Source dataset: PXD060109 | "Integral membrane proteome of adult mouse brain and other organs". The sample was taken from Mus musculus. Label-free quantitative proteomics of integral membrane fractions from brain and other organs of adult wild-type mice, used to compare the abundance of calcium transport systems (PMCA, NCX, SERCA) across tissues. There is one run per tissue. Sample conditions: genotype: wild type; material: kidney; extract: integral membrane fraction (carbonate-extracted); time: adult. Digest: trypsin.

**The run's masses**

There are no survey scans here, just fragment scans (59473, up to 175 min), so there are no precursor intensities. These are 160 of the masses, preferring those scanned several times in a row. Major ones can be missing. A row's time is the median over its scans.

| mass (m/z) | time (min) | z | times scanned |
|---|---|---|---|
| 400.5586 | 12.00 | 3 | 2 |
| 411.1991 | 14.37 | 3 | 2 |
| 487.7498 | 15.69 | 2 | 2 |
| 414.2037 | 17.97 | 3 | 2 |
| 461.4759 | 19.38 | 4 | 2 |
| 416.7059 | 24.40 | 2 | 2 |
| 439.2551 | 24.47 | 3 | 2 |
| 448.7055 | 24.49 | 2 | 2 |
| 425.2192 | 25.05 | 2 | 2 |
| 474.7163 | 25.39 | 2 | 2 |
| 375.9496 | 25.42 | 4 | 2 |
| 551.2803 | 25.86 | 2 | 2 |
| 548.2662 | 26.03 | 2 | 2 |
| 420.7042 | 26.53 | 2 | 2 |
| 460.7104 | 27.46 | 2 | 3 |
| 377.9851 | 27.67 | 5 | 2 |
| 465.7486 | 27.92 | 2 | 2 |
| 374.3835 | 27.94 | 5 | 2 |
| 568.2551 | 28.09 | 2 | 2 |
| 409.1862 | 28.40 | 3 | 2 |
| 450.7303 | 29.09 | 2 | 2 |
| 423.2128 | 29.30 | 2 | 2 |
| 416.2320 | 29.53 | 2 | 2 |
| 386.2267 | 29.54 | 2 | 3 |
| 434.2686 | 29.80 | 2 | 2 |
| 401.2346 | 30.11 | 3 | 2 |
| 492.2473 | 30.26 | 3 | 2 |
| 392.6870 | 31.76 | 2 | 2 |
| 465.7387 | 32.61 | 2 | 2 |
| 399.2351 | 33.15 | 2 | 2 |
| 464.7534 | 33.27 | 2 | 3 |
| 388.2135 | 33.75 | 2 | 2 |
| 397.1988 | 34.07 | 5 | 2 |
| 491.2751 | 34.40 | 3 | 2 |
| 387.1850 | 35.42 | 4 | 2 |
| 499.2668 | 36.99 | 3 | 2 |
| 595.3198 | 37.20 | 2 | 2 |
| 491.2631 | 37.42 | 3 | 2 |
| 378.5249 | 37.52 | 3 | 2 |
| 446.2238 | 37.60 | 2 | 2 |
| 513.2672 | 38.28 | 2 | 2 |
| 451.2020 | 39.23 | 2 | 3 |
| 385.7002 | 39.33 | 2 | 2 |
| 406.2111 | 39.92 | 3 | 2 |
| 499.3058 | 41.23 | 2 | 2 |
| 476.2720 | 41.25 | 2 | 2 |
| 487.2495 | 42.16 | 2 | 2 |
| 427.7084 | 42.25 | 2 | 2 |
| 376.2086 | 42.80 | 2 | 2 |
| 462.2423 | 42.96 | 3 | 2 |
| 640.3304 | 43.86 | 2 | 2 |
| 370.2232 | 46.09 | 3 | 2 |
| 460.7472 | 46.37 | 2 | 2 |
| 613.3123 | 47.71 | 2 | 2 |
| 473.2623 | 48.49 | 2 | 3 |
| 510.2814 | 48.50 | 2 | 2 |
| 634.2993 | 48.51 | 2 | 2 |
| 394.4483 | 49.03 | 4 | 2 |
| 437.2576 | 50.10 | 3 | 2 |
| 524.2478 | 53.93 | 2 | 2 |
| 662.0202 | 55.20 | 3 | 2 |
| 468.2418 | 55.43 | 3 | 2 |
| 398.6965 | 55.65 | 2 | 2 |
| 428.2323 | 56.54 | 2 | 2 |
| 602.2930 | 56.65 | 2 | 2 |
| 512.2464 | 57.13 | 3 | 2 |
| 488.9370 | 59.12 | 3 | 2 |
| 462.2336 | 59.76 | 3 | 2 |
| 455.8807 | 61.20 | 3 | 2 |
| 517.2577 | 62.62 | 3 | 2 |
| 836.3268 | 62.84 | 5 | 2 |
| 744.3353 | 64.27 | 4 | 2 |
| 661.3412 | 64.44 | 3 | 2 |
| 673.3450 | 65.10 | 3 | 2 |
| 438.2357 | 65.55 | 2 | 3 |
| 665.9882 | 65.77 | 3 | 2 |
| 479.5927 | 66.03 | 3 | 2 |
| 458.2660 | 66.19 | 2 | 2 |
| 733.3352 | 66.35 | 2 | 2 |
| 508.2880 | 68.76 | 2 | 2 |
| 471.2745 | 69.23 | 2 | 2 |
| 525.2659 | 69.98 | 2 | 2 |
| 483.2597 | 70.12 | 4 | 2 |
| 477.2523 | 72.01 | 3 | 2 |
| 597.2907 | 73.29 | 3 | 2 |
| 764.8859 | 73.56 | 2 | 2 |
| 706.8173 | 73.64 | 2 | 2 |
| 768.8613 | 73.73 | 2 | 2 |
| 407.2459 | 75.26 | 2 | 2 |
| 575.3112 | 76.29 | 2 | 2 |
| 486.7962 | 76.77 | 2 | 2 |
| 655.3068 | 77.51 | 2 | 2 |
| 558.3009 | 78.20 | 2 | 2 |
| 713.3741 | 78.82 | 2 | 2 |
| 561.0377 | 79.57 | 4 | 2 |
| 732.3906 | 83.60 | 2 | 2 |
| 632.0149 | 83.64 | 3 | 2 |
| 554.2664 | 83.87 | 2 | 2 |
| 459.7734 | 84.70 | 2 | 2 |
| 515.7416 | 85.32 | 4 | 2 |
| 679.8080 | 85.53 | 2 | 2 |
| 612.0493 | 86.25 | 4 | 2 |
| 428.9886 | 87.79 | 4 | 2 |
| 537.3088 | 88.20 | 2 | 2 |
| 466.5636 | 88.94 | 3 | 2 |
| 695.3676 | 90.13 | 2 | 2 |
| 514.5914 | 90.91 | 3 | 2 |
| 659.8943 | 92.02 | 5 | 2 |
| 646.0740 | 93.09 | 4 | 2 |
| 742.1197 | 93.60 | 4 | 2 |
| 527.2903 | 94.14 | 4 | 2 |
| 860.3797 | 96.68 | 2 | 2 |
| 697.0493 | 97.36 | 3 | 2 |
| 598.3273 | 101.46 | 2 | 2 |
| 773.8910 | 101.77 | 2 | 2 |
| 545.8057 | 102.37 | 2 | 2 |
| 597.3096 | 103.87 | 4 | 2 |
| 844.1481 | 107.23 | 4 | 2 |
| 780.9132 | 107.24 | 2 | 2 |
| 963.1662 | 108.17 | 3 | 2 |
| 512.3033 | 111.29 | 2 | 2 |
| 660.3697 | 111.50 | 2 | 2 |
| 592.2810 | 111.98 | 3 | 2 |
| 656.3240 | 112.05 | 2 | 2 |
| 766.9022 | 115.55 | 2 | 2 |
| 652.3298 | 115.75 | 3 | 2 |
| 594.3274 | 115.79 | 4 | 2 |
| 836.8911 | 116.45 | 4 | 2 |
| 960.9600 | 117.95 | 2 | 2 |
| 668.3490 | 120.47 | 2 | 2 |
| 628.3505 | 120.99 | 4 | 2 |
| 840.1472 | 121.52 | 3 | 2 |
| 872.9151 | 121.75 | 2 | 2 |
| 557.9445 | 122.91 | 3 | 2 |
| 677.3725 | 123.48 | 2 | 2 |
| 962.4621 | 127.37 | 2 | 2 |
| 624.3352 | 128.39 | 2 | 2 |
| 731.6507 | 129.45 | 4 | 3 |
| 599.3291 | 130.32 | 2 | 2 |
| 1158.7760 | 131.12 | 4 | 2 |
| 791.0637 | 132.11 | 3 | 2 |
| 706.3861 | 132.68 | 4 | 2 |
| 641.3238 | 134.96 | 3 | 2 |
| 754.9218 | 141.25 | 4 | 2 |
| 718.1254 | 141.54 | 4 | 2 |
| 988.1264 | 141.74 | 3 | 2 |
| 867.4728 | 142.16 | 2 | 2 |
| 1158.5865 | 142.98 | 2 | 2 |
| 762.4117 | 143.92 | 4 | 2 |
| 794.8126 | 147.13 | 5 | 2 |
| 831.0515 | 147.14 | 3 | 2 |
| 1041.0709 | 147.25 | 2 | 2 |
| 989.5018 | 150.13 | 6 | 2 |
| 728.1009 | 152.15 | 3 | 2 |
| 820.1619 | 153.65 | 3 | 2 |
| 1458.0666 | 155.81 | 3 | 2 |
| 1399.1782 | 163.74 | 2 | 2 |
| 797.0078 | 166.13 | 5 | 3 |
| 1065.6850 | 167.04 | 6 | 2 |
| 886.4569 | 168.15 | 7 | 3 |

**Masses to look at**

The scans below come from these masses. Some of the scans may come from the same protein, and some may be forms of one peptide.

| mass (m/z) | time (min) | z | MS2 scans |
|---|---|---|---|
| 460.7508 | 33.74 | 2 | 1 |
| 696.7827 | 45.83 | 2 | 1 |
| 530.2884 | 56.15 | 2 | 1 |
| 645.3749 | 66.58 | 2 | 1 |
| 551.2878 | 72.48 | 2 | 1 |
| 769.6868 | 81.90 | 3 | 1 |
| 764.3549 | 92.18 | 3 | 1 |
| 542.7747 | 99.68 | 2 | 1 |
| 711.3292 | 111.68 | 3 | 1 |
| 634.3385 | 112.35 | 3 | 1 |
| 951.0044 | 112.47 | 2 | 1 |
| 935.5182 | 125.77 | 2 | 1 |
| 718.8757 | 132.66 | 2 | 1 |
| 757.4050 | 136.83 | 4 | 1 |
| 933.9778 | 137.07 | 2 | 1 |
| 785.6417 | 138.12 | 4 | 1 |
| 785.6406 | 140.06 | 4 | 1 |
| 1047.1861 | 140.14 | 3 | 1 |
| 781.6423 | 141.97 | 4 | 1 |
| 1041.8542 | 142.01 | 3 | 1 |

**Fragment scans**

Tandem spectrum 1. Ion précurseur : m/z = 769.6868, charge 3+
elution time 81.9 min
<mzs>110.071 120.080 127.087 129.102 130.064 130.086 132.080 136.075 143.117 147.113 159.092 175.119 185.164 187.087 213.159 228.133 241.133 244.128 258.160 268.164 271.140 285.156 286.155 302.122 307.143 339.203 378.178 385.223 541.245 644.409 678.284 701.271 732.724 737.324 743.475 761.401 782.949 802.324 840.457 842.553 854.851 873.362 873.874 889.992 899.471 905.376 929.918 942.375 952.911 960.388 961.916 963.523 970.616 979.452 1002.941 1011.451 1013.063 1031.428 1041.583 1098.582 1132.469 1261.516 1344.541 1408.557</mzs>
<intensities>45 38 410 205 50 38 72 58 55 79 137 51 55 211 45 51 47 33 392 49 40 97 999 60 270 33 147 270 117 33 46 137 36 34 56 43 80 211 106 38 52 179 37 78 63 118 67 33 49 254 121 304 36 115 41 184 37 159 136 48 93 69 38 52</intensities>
Putative peptide: VWVLTGDKM[Oxidation]ETASATC[Carbamidomethyl]YAC[Carbamidomethyl]K (near certain)
From: Phospholipid-transporting ATPase IH (Atp11a, P98197)
Matched peaks:
y1: 147.113
y2: 307.143
y3: 378.178
y4: 541.245
y5: 701.271
y6: 802.324
y7: 873.362
y8: 960.388
y9: 1031.428
y10: 1132.469
y11: 1261.516
y12: 1408.557
y15^2: 854.851
y16^2: 905.376
y17^2: 961.916
y18^2: 1011.451
b2: 286.155
b3: 385.223
y1-18: 129.102
y1-17: 130.086
y8-18: 942.375
y17-64^2: 929.918
y17-18^2: 952.911
y18-64^2: 979.452
y18-17^2: 1002.941
a2: 258.160
int(VL-28): 185.164
int(VL): 213.159
int(DK): 244.128
Y immonium: 136.075
W immonium: 159.092

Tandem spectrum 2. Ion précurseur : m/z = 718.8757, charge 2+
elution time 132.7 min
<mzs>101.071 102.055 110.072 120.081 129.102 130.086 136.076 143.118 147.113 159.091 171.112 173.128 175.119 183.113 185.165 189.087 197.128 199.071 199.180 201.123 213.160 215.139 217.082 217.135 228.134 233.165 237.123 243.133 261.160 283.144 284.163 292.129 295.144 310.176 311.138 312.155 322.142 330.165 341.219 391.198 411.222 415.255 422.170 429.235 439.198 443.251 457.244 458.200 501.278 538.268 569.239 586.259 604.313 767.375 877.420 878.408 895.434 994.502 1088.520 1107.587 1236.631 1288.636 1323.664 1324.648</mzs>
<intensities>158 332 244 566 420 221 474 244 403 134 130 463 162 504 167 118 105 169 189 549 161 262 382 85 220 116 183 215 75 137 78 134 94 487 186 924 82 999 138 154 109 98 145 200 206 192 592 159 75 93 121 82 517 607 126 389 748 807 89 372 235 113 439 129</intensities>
Putative peptide: ISELVQYFFYK (near certain)
From: Phospholipid-transporting ATPase IH (Atp11a, P98197)
Matched peaks:
y1: 147.113
y2: 310.176
y3: 457.244
y4: 604.313
y5: 767.375
y6: 895.434
y7: 994.502
y8: 1107.587
y9: 1236.631
y10: 1323.664
b2: 201.123
b3: 330.165
b4: 443.251
y1-18: 129.102
y1-17: 130.086
y6-17: 878.408
b2-18: 183.113
b3-18: 312.155
a2: 173.128
a4: 415.255
int(LV-28): 185.165
int(SE-28): 189.087
int(SE-18): 199.071
int(LV): 213.160
int(EL-28): 215.139
int(SE): 217.082
int(VQ): 228.134
int(EL): 243.133
int(YF-28): 283.144
int(QY): 292.129
int(FF): 295.144
int(YF): 311.138
int(LVQ): 341.219
int(VQY): 391.198
int(SELV): 429.235
int(QYF): 439.198
int(VQYF): 538.268
Q immonium: 101.071
E immonium: 102.055
F immonium: 120.081
Y immonium: 136.076

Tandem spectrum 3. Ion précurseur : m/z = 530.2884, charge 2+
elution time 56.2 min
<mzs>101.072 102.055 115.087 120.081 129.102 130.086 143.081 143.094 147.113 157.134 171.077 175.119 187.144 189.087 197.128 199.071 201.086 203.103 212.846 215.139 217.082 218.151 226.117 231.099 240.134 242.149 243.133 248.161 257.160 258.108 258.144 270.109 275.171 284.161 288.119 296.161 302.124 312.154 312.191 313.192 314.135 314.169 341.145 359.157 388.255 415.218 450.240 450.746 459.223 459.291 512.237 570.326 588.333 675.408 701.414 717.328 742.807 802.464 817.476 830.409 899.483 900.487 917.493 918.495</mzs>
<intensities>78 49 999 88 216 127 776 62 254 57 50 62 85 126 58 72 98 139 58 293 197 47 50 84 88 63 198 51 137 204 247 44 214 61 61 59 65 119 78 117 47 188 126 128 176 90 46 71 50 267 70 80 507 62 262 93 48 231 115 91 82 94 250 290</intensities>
Putative peptide: AADTIEALQK (near certain)
From: Phospholipid-transporting ATPase IH (Atp11a, P98197)
Matched peaks:
y1: 147.113
y2: 275.171
y3: 388.255
y4: 459.291
y5: 588.333
y6: 701.414
y7: 802.464
y8: 917.493
b2: 143.081
b3: 258.108
b4: 359.157
y1-18: 129.102
y1-17: 130.086
y2-18: 257.160
y2-17: 258.144
y5-18: 570.326
y8-18: 899.483
y8-18^2: 450.240
b4-18: 341.145
a2: 115.087
int(TI-28): 187.144
int(DT-28): 189.087
int(TI-18): 197.128
int(DT-18): 199.071
int(EA): 201.086
int(TI): 215.139
int(DT): 217.082
int(LQ): 242.149
int(IE): 243.133
int(ADT-18): 270.109
int(ADT): 288.119
int(IEA-18): 296.161
int(IEA): 314.169
int(TIEA): 415.218
Q immonium: 101.072
E immonium: 102.055
y8 13C: 918.495

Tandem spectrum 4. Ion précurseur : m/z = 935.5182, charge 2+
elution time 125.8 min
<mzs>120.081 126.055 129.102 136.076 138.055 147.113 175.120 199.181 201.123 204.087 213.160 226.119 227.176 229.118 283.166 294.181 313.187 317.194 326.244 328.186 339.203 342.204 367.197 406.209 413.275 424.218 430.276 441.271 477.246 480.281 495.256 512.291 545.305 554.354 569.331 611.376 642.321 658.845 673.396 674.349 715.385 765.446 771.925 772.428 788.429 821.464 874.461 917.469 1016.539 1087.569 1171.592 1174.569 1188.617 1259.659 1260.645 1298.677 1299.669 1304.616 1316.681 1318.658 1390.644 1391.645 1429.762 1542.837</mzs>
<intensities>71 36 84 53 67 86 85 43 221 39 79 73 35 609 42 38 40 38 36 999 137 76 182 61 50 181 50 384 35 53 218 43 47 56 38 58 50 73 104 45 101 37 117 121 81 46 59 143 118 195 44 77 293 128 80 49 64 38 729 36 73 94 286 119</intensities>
Putative peptide: DLVLLGATAVEDRLQEK (near certain)
From: Phospholipid-transporting ATPase IH (Atp11a, P98197)
Matched peaks:
y1: 147.113
y5: 673.396
y6: 788.429
y7: 917.469
y8: 1016.539
y9: 1087.569
y10: 1188.617
y11: 1259.659
y12: 1316.681
y12^2: 658.845
y13: 1429.762
y13^2: 715.385
y14: 1542.837
y14^2: 771.925
y15^2: 821.464
b2: 229.118
b3: 328.186
b4: 441.271
b5: 554.354
b6: 611.376
y1-18: 129.102
y10-17: 1171.592
y12-18: 1298.677
b8-18: 765.446
a2: 201.123
a4: 413.275
int(LL-28): 199.181
int(LV): 213.160
int(LL): 227.176
int(LVL): 326.244
y14^2 13C: 772.428

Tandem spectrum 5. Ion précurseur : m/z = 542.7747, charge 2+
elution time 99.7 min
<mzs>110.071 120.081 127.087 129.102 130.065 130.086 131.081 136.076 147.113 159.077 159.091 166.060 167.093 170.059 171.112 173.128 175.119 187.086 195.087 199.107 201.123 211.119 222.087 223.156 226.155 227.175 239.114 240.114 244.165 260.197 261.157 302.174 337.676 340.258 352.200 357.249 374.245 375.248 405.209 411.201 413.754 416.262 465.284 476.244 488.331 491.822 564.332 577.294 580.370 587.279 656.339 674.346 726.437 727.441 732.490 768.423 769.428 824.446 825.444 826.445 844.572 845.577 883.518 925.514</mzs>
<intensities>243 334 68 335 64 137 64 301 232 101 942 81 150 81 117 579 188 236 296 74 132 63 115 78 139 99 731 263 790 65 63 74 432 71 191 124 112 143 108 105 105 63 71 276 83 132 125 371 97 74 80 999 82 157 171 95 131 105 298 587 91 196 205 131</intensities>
Putative peptide: [Gln->pyro-Glu]-QLWPTATER (near certain)
From: Phospholipid-transporting ATPase IH (Atp11a, P98197)
Matched peaks:
y1: 175.119
y3: 405.209
y4: 476.244
y5: 577.294
y6: 674.346
y6^2: 337.676
b3: 411.201
y6-18: 656.339
W immonium: 159.091

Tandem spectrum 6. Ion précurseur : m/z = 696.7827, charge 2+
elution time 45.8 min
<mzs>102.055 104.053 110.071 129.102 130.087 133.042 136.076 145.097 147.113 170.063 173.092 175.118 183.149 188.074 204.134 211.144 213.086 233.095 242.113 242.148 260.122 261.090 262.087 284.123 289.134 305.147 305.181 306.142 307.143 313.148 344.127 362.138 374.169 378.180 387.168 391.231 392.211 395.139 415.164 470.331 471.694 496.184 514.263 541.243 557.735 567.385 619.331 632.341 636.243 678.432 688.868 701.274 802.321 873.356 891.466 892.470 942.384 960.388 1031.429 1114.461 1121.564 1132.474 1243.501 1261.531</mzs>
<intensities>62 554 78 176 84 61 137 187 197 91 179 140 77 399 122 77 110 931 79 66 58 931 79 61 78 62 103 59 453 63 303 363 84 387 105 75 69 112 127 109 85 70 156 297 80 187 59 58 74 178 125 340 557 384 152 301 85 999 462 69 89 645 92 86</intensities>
Against scan 1, the neutral mass is about 914.49 Da lighter. The peaks in common include that scan's y3, y4, y5, y6, y7, y8, y9 and y10.
Putative peptide: METASATC[Carbamidomethyl]YAC[Carbamidomethyl]K (near certain)
From: Phospholipid-transporting ATPase IH (Atp11a, P98197)
Matched peaks:
y1: 147.113
y2: 307.143
y3: 378.180
y4: 541.243
y5: 701.274
y6: 802.321
y7: 873.356
y8: 960.388
y9: 1031.429
y10: 1132.474
b2: 261.090
b3: 362.138
y1-18: 129.102
y1-17: 130.087
y2-18: 289.134
y8-18: 942.384
y8-18^2: 471.694
y10-18: 1114.461
y10-18^2: 557.735
y11-18: 1243.501
b3-18: 344.127
b4-18: 415.164
a2: 233.095
int(TA-28): 145.097
int(TA): 173.092
int(TAS-18): 242.113
int(TAS): 260.122
int(TC[Carbamidomethyl]): 262.087
int(C[Carbamidomethyl]YA): 395.139
int(ATC[Carbamidomethyl]Y): 496.184
E immonium: 102.055
M immonium: 104.053
C(cam) immonium: 133.042
Y immonium: 136.076

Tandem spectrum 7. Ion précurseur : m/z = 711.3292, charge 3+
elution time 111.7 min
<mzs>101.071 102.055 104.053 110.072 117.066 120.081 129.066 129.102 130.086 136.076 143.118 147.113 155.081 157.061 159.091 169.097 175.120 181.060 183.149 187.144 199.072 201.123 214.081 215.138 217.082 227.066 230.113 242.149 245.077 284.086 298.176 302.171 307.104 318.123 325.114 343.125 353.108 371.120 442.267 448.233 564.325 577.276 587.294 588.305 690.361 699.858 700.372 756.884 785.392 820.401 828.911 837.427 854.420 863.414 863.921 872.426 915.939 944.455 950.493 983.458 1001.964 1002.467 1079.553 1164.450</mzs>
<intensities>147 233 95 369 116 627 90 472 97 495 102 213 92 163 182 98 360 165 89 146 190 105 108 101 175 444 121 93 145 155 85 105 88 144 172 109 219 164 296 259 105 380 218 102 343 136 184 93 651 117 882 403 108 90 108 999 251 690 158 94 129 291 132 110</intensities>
Putative peptide: EDGSSSGNYRELFLEIC[Carbamidomethyl]R (near certain)
From: Phospholipid-transporting ATPase IH (Atp11a, P98197)
Matched peaks:
y1: 175.120
y3: 448.233
y4: 577.276
y5: 690.361
y6: 837.427
y8: 1079.553
y10^2: 699.858
y11^2: 756.884
y12^2: 785.392
y13^2: 828.911
y14^2: 872.426
y15^2: 915.939
y16^2: 944.455
y17^2: 1001.964
b2: 245.077
y2-17: 318.123
y6-17: 820.401
y14-18^2: 863.414
y14-17^2: 863.921
b2-18: 227.066
b3-18: 284.086
b4-18: 371.120
b11-18: 1164.450
a1: 102.055
a2: 217.082
F immonium: 120.081
Y immonium: 136.076
y17^2 13C: 1002.467

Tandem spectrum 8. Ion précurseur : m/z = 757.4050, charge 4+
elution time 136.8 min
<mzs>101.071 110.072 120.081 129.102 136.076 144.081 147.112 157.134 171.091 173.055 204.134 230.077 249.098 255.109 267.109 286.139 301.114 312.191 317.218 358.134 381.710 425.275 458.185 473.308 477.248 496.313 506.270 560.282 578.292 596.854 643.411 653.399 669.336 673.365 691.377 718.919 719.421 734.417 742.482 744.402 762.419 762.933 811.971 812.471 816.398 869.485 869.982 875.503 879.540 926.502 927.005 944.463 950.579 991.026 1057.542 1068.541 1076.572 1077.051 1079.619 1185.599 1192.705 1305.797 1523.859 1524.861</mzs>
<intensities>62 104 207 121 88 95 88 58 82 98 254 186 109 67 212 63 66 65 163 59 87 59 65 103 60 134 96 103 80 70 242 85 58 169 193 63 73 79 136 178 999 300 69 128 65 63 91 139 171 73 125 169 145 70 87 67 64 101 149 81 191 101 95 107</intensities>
Putative peptide: EHPITLAIGDGANDVSMILEAHVGIGVIGK (near certain)
From: Phospholipid-transporting ATPase IH (Atp11a, P98197)
Matched peaks:
y1: 147.112
y2: 204.134
y3: 317.218
y5: 473.308
y7: 643.411
y8: 742.482
y9: 879.540
y10: 950.579
y11: 1079.619
y12: 1192.705
y12^2: 596.854
y13: 1305.797
y13^2: 653.399
y14^2: 718.919
y15: 1523.859
y16^2: 811.971
y17^2: 869.485
y18^2: 926.502
b2: 267.109
b4: 477.248
b5: 578.292
b6: 691.377
b7: 762.419
b7^2: 381.710
b8: 875.503
y1-18: 129.102
b2-18: 249.098
b5-18: 560.282
b6-18: 673.365
b7-18: 744.402
a7: 734.417
int(GD): 173.055
int(ND): 230.077
int(IGD): 286.139
int(AND): 301.114
int(PIT): 312.191
int(DGAN): 358.134
int(PITL): 425.275
int(PITLA): 496.313
H immonium: 110.072
y14^2 13C: 719.421
y16^2 13C: 812.471
y17^2 13C: 869.982
y18^2 13C: 927.005
y15 13C: 1524.861

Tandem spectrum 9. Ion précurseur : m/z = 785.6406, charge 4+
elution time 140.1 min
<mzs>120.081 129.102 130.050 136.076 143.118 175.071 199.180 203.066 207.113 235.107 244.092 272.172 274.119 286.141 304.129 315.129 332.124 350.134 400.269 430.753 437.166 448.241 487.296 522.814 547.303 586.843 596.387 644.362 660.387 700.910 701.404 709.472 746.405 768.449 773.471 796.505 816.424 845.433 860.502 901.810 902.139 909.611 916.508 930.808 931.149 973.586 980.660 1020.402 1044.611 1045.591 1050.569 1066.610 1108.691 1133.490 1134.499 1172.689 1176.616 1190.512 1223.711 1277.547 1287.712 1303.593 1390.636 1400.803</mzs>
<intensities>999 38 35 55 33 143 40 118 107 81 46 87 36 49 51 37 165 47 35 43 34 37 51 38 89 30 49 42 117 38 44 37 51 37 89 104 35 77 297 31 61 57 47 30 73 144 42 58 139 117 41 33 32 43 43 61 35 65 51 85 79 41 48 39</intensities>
Putative peptide: DSFSGLSTDMHDYGLIIDGAALSLIM[Oxidation]KPR (near certain)
From: Phospholipid-transporting ATPase IH (Atp11a, P98197)
Matched peaks:
y2: 272.172
y3: 400.269
y4: 547.303
y5: 660.387
y6: 773.471
y7: 860.502
y7^2: 430.753
y8: 973.586
y8^2: 487.296
y9: 1044.611
y9^2: 522.814
y11: 1172.689
y11^2: 586.843
y12: 1287.712
y12^2: 644.362
y13: 1400.803
y13^2: 700.910
y25^3: 901.810
y26^3: 930.808
b2: 203.066
b3: 350.134
b4: 437.166
y5-64: 596.387
y6-64: 709.472
y7-64: 796.505
y11-64: 1108.691
y12-64: 1223.711
b3-18: 332.124
a2: 175.071
int(SF-28): 207.113
int(SF): 235.107
int(DGA): 244.092
int(IDG): 286.141
int(DGAA): 315.129
F immonium: 120.081
Y immonium: 136.076
y25^3 13C: 902.139
y26^3 13C: 931.149

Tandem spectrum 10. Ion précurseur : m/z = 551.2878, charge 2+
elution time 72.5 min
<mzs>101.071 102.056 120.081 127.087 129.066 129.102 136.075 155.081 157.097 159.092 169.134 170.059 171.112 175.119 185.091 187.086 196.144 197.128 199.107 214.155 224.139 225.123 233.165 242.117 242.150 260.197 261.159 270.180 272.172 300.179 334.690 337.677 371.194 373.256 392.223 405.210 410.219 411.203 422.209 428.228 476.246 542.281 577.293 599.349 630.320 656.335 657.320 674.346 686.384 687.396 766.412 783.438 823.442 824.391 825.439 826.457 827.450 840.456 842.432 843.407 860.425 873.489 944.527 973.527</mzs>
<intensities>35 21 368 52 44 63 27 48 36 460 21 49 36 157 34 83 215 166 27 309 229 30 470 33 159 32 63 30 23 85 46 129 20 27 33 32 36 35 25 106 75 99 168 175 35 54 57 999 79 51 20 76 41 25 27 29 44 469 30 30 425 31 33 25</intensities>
Compared with scan 5, the neutral mass is about 17.03 Da heavier. The peaks in common include that scan's y1, y3, y4, y5, y6 and y6^2. Shifted by that mass: scan 5's b3 to 428.228.
Putative peptide: QLWPTATER (near certain)
From: Phospholipid-transporting ATPase IH (Atp11a, P98197)
Matched peaks:
y1: 175.119
y3: 405.210
y4: 476.246
y5: 577.293
y6: 674.346
y6^2: 337.677
y7: 860.425
b2: 242.150
b3: 428.228
y6-18: 656.335
y6-17: 657.320
b2-18: 224.139
b2-17: 225.123
b3-18: 410.219
b3-17: 411.203
a1: 101.071
a2: 214.155
precursor-18^2: 542.281
int(PT-28): 171.112
int(PT): 199.107
int(PTAT): 371.194
E immonium: 102.056
W immonium: 159.092

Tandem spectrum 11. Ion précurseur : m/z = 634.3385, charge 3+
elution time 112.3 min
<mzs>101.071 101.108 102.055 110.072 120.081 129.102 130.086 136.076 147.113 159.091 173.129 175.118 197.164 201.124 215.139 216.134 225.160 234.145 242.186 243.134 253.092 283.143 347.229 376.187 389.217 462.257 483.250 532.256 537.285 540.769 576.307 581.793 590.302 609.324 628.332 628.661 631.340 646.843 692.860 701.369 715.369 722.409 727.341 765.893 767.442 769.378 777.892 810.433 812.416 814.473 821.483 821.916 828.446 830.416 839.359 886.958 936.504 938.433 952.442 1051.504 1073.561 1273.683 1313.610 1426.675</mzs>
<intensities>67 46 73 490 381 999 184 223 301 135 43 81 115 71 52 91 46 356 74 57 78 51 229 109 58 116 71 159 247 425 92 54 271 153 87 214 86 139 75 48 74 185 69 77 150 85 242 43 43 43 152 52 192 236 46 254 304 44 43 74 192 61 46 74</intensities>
Putative peptide: KLEEQSLHDVLFDLSK (near certain)
From: Phospholipid-transporting ATPase IH (Atp11a, P98197)
Matched peaks:
y1: 147.113
y2: 234.145
y3: 347.229
y4: 462.257
y5: 609.324
y6: 722.409
y7: 821.483
y8: 936.504
y9: 1073.561
y9^2: 537.285
y11: 1273.683
y12^2: 701.369
y13^2: 765.893
y14^2: 830.416
y15^2: 886.958
b2: 242.186
b5: 628.332
b6: 715.369
b7: 828.446
b9^2: 540.769
b10^2: 590.302
b11^2: 646.843
b13^2: 777.892
y1-18: 129.102
y1-17: 130.086
y2-18: 216.134
y12-17^2: 692.860
b2-17: 225.160
b7-18: 810.433
b9-17^2: 532.256
b10-17^2: 581.793
b13-17^2: 769.378
a1: 101.108
precursor-17^3: 628.661
int(SL-28): 173.129
int(SL): 201.124
int(LE-28): 215.139
int(LE): 243.134
int(HD): 253.092
int(LFD): 376.187
Q immonium: 101.071
E immonium: 102.055
H immonium: 110.072
F immonium: 120.081

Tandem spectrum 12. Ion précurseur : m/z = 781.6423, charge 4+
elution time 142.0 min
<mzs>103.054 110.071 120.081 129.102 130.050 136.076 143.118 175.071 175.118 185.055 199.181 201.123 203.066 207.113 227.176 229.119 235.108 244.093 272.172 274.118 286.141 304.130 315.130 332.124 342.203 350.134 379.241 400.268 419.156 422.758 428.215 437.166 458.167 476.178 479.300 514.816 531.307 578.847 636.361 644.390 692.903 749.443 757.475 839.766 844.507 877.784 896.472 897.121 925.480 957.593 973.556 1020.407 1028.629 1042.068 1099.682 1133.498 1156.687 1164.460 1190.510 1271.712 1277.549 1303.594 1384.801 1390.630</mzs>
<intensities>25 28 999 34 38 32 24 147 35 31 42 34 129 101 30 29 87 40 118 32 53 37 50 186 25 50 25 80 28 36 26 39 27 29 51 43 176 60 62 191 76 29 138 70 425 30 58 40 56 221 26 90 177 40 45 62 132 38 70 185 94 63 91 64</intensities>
Compared with scan 9, the neutral mass is about 15.99 Da lighter. Shared peaks include that scan's b2, b3, b4, y2 and y3. Moved by the same mass, divided by the ion's charge: that scan's y4 to 531.307, y5 to 644.390, y6 to 757.475, y7 to 844.507, y7^2 to 422.758.
Putative peptide: DSFSGLSTDMHDYGLIIDGAALSLIMKPR (near certain)
From: Phospholipid-transporting ATPase IH (Atp11a, P98197)
Matched peaks:
y1: 175.118
y2: 272.172
y3: 400.268
y4: 531.307
y5: 644.390
y6: 757.475
y6^2: 379.241
y7: 844.507
y7^2: 422.758
y8: 957.593
y8^2: 479.300
y9: 1028.629
y9^2: 514.816
y11: 1156.687
y11^2: 578.847
y12: 1271.712
y12^2: 636.361
y13: 1384.801
y13^2: 692.903
y14^2: 749.443
y19^2: 1042.068
y23^3: 839.766
y25^3: 896.472
y26^3: 925.480
b2: 203.066
b3: 350.134
b4: 437.166
b2-18: 185.055
b3-18: 332.124
b4-18: 419.156
b5-18: 476.178
a2: 175.071
int(LI-28): 199.181
int(LS): 201.123
int(SF-28): 207.113
int(LI): 227.176
int(ID): 229.119
int(SF): 235.108
int(DGA): 244.093
int(IDG): 286.141
int(DGAA): 315.130
int(IID): 342.203
H immonium: 110.071
F immonium: 120.081
Y immonium: 136.076

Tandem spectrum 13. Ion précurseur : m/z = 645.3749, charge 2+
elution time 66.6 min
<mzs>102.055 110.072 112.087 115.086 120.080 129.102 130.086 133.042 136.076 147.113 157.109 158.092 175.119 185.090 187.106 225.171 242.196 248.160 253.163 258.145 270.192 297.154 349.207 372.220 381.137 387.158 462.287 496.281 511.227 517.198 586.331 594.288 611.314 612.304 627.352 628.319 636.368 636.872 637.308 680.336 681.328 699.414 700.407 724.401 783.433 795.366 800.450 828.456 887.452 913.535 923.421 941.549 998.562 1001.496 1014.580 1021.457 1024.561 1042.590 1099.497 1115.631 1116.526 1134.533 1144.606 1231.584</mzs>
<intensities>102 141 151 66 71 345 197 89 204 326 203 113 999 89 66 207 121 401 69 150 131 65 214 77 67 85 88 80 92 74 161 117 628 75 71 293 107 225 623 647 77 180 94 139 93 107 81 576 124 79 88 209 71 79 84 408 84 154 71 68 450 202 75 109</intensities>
Putative peptide: RSTQLLELTTK (near certain)
From: Phospholipid-transporting ATPase IH (Atp11a, P98197)
Matched peaks:
y1: 147.113
y2: 248.160
y3: 349.207
y4: 462.287
b5: 586.331
b6: 699.414
b7: 828.456
b8: 941.549
b9: 1042.590
y1-18: 129.102
y1-17: 130.086
y10-18: 1115.631
precursor-18^2: 636.368
E immonium: 102.055
R-17 immonium: 112.087
Probably mixed in: RLPEDLYNDR/2 at m/z 645.83, with y1 175.119, b2 270.192, b5 611.314, y5 680.336, b6 724.401, y6 795.366, y8 1021.457, b9 1116.526, y9 1134.533

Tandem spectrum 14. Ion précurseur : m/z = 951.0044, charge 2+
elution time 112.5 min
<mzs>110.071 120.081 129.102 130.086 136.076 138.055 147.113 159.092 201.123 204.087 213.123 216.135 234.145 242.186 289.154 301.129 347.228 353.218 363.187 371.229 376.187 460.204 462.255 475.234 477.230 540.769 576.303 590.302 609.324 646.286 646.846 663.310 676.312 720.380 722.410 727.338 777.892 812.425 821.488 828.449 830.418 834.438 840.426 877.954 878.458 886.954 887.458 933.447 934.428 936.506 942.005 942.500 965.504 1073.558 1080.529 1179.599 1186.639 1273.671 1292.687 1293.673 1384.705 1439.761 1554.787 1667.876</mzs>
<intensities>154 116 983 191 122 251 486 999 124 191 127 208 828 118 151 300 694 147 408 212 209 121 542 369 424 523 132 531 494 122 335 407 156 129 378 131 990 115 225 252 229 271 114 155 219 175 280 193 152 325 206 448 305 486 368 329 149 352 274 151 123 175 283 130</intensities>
Same neutral mass as scan 11, in a different charge state and at about the same time. Shared peaks include scan 11's y5, y6, y7, y8, y9, y11, y14^2 and y15^2.
Putative peptide: KLEEQSLHDVLFDLSK (near certain)
From: Phospholipid-transporting ATPase IH (Atp11a, P98197)
Matched peaks:
y1: 147.113
y2: 234.145
y3: 347.228
y4: 462.255
y5: 609.324
y6: 722.410
y7: 821.488
y8: 936.506
y9: 1073.558
y10: 1186.639
y11: 1273.671
y14^2: 830.418
y15^2: 886.954
b2: 242.186
b3: 371.229
b7: 828.449
b8: 965.504
b9: 1080.529
b9^2: 540.769
b10: 1179.599
b10^2: 590.302
b11: 1292.687
b11^2: 646.846
b12: 1439.761
b12^2: 720.380
b13: 1554.787
b13^2: 777.892
b14: 1667.876
b14^2: 834.438
b15^2: 877.954
y1-18: 129.102
y1-17: 130.086
y2-18: 216.135
y12-17: 1384.705
b3-18: 353.218
precursor-18^2: 942.005
precursor-17^2: 942.500
int(SL): 201.123
int(LFD): 376.187
H immonium: 110.071
F immonium: 120.081
b15^2 13C: 878.458
y15^2 13C: 887.458

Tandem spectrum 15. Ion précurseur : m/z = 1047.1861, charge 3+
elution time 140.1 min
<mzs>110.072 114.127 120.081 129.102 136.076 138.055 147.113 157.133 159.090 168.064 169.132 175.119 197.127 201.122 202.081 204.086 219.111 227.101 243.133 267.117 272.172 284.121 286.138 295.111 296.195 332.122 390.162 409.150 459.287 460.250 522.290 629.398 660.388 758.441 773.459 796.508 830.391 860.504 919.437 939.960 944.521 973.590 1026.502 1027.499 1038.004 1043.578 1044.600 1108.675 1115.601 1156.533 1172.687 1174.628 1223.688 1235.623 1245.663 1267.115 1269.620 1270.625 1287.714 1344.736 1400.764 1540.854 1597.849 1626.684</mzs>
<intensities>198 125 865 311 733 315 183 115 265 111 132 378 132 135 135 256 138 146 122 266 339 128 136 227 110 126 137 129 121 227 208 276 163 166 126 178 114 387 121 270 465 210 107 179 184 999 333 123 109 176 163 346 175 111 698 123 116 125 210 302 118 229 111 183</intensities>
Same neutral mass as scan 9, in a different charge state and at about the same time. Shared peaks include scan 9's y2, y5, y7, y8, y11 and y12.
Putative peptide: DSFSGLSTDMHDYGLIIDGAALSLIM[Oxidation]KPR (very likely)
From: Phospholipid-transporting ATPase IH (Atp11a, P98197)
Matched peaks:
y1: 175.119
y2: 272.172
y5: 660.388
y7: 860.504
y8: 973.590
y11: 1172.687
y12: 1287.714
y20^2: 1115.601
b15: 1626.684
y7-64: 796.508
b3-18: 332.122
H immonium: 110.072
F immonium: 120.081
Y immonium: 136.076

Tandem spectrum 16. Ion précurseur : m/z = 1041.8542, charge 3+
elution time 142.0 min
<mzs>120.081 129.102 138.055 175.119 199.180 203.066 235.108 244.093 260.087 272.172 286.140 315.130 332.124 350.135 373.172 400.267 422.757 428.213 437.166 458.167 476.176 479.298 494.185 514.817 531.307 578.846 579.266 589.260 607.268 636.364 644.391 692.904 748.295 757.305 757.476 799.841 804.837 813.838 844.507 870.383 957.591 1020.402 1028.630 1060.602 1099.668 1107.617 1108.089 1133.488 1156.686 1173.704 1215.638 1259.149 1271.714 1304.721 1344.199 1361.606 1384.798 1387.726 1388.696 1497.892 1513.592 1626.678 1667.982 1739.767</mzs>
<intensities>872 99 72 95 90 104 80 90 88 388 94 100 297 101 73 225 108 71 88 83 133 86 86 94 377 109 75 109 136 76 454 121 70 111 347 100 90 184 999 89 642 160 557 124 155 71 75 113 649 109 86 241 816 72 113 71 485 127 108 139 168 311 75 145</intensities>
Same neutral mass as scan 12, at another charge and at about the same time. The peaks in common include that scan's y9, y9^2, y11, y11^2, y12, y12^2, y13 and y13^2.
Putative peptide: DSFSGLSTDMHDYGLIIDGAALSLIMKPR (near certain)
From: Phospholipid-transporting ATPase IH (Atp11a, P98197)
Matched peaks:
y1: 175.119
y2: 272.172
y3: 400.267
y4: 531.307
y5: 644.391
y6: 757.476
y7: 844.507
y7^2: 422.757
y8: 957.591
y8^2: 479.298
y9: 1028.630
y9^2: 514.817
y10: 1099.668
y11: 1156.686
y11^2: 578.846
y12: 1271.714
y12^2: 636.364
y13: 1384.798
y13^2: 692.904
y14: 1497.892
y16: 1667.982
y22^2: 1215.638
y23^2: 1259.149
y25^2: 1344.199
y26^2: 1387.726
b2: 203.066
b3: 350.135
b4: 437.166
b5: 494.185
b6: 607.268
b14: 1513.592
b14^2: 757.305
b15: 1626.678
b15^2: 813.838
b16: 1739.767
b16^2: 870.383
b3-18: 332.124
b5-18: 476.176
b6-18: 589.260
b14-18^2: 748.295
b15-18^2: 804.837
int(SF): 235.108
int(DGA): 244.093
int(IDG): 286.140
int(DGAA): 315.130
F immonium: 120.081

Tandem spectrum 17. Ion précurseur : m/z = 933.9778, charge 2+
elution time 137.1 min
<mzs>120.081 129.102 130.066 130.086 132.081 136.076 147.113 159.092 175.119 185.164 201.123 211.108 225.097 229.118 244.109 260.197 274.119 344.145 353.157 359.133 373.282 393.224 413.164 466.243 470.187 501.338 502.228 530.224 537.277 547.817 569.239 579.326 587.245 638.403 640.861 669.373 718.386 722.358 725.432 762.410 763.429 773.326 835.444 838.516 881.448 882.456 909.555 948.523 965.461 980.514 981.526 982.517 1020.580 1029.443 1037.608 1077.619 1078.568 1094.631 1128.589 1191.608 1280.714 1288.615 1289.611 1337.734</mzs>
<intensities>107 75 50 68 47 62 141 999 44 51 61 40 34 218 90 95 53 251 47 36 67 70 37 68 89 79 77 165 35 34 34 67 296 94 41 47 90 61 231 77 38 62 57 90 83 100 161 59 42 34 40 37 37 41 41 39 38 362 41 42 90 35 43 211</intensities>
Putative peptide: not identified

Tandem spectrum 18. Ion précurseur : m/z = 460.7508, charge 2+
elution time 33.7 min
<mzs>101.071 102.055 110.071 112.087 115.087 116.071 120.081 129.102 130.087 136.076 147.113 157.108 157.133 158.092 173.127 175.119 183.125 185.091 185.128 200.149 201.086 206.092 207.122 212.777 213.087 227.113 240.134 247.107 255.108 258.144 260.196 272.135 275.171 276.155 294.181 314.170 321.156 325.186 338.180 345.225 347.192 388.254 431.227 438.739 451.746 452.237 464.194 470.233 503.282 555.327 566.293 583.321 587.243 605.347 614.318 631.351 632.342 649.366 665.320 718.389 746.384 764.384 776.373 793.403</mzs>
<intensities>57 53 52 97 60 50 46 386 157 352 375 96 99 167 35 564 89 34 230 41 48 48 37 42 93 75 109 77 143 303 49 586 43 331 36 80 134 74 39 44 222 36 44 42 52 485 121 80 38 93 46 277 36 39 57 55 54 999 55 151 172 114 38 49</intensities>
Putative peptide: RDPTLYR (near certain)
From: Phospholipid-transporting ATPase IH (Atp11a, P98197) (or a close relative)
Matched peaks:
y1: 175.119
y2: 338.180
y5: 649.366
y5^2: 325.186
y6: 764.384
b2: 272.135
b4: 470.233
b5: 583.321
b6: 746.384
y1-18: 157.108
y1-17: 158.092
y2-17: 321.156
y5-18: 631.351
y5-17: 632.342
b2-17: 255.108
b5-17: 566.293
a5: 555.327
a6: 718.389
precursor-18^2: 451.746
precursor-17^2: 452.237
int(DP-28): 185.091
int(DP): 213.087
R-17 immonium: 112.087
Y immonium: 136.076

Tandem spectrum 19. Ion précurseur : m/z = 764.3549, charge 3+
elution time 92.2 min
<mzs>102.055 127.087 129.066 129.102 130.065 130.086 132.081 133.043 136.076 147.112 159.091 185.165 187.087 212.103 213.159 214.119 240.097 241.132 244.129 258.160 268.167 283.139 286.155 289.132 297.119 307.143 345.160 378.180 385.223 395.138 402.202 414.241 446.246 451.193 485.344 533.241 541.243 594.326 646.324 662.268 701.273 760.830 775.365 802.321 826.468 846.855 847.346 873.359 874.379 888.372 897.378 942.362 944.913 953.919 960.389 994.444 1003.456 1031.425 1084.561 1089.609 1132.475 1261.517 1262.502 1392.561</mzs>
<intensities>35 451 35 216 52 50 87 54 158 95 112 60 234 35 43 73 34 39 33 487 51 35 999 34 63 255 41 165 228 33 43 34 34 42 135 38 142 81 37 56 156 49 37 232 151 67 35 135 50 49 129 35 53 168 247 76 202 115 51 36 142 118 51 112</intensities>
Against scan 1, this peptide measures about 16.00 Da lighter. The peaks in common include scan 1's y4, y5, y6, y7, y8, y9, y10 and y11. Shifted by that mass, divided by the ion's charge: that scan's y12 to 1392.561, y15^2 to 846.855, y16^2 to 897.378, y17^2 to 953.919, y18^2 to 1003.456.
Putative peptide: VWVLTGDKMETASATC[Carbamidomethyl]YAC[Carbamidomethyl]K (near certain)
From: Phospholipid-transporting ATPase IH (Atp11a, P98197)
Matched peaks:
y1: 147.112
y2: 307.143
y3: 378.180
y4: 541.243
y5: 701.273
y6: 802.321
y7: 873.359
y8: 960.389
y9: 1031.425
y10: 1132.475
y11: 1261.517
y12: 1392.561
y13^2: 760.830
y15^2: 846.855
y16^2: 897.378
y17^2: 953.919
y18^2: 1003.456
b2: 286.155
b3: 385.223
y1-18: 129.102
y1-17: 130.086
y2-18: 289.132
y16-18^2: 888.372
y17-18^2: 944.913
y18-18^2: 994.444
a2: 258.160
int(VL-28): 185.165
int(VL): 213.159
int(DK): 244.129
int(C[Carbamidomethyl]YA): 395.138
E immonium: 102.055
C(cam) immonium: 133.043
Y immonium: 136.076
W immonium: 159.091

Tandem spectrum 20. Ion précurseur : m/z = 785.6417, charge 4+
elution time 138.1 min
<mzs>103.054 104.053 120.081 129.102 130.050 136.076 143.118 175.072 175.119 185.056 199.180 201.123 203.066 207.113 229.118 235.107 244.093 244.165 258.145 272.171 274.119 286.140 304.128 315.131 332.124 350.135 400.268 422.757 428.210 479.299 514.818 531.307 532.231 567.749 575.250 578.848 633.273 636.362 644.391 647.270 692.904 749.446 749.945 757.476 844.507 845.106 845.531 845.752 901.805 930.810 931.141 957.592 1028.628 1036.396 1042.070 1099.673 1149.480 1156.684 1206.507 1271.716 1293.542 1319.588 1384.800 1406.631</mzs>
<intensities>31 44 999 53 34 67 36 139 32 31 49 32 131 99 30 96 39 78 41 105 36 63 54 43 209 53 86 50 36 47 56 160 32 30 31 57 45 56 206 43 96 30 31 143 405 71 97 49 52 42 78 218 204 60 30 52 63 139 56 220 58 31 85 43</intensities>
The same precursor as scan 9, but 2 min earlier. A modification may sit on another residue here, which would move the fragments between the two sites. The peaks in common include that scan's b2, b3, y2, y3, y25^3 and y26^3.
Putative peptide: DSFSGLSTDM[Oxidation]HDYGLIIDGAALSLIMKPR (near certain)
From: Phospholipid-transporting ATPase IH (Atp11a, P98197)
Matched peaks:
y1: 175.119
y2: 272.171
y3: 400.268
y4: 531.307
y5: 644.391
y6: 757.476
y7: 844.507
y7^2: 422.757
y8: 957.592
y8^2: 479.299
y9: 1028.628
y9^2: 514.818
y10: 1099.673
y11: 1156.684
y11^2: 578.848
y12: 1271.716
y12^2: 636.362
y13: 1384.800
y13^2: 692.904
y14^2: 749.446
y19^2: 1042.070
y23^3: 845.106
y25^3: 901.805
y26^3: 930.810
b2: 203.066
b3: 350.135
b2-18: 185.056
b3-18: 332.124
a2: 175.072
int(LS): 201.123
int(SF-28): 207.113
int(ID): 229.118
int(SF): 235.107
int(DGA): 244.093
int(SGL): 258.145
int(IDG): 286.140
int(DGAA): 315.131
M immonium: 104.053
F immonium: 120.081
Y immonium: 136.076
y14^2 13C: 749.945
y26^3 13C: 931.141

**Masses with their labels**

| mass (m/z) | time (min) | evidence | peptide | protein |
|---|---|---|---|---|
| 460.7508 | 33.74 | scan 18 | RDPTLYR | Atp11a (or a close relative) |
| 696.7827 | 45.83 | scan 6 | METASATC[Carbamidomethyl]YAC[Carbamidomethyl]K | Atp11a |
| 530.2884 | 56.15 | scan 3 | AADTIEALQK | Atp11a |
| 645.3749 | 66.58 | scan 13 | RSTQLLELTTK | Atp11a |
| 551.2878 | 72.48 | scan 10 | QLWPTATER | Atp11a |
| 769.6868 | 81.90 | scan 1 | VWVLTGDKM[Oxidation]ETASATC[Carbamidomethyl]YAC[Carbamidomethyl]K | Atp11a |
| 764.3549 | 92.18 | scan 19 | VWVLTGDKMETASATC[Carbamidomethyl]YAC[Carbamidomethyl]K | Atp11a |
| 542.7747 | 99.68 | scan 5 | [Gln->pyro-Glu]-QLWPTATER | Atp11a |
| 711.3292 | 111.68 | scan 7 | EDGSSSGNYRELFLEIC[Carbamidomethyl]R | Atp11a |
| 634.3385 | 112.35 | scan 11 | KLEEQSLHDVLFDLSK | Atp11a |
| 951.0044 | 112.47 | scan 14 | KLEEQSLHDVLFDLSK | Atp11a |
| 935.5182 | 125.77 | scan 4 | DLVLLGATAVEDRLQEK | Atp11a |
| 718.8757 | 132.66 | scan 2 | ISELVQYFFYK | Atp11a |
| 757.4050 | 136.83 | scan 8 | EHPITLAIGDGANDVSMILEAHVGIGVIGK | Atp11a |
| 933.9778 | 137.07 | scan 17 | unknown | - |
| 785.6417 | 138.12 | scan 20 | DSFSGLSTDM[Oxidation]HDYGLIIDGAALSLIMKPR | Atp11a |
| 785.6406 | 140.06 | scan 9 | DSFSGLSTDMHDYGLIIDGAALSLIM[Oxidation]KPR | Atp11a |
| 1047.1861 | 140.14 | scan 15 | DSFSGLSTDMHDYGLIIDGAALSLIM[Oxidation]KPR | Atp11a |
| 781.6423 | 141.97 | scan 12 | DSFSGLSTDMHDYGLIIDGAALSLIMKPR | Atp11a |
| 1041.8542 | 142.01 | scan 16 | DSFSGLSTDMHDYGLIIDGAALSLIMKPR | Atp11a |

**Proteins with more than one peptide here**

- Scans 1, 2, 3, 4, 5, 6, 7, 8, 9, 10, 11, 12, 13, 14, 15, 16, 18, 19 and 20: 12 peptides of Phospholipid-transporting ATPase IH (Atp11a, P98197). These scans cover residues 654-680, 685-704, 708-734, 746-792, 819-848, 882-892, 949-955 and 1102-1110 of its 1187 residues. 1 of the peptides could also come from a close relative.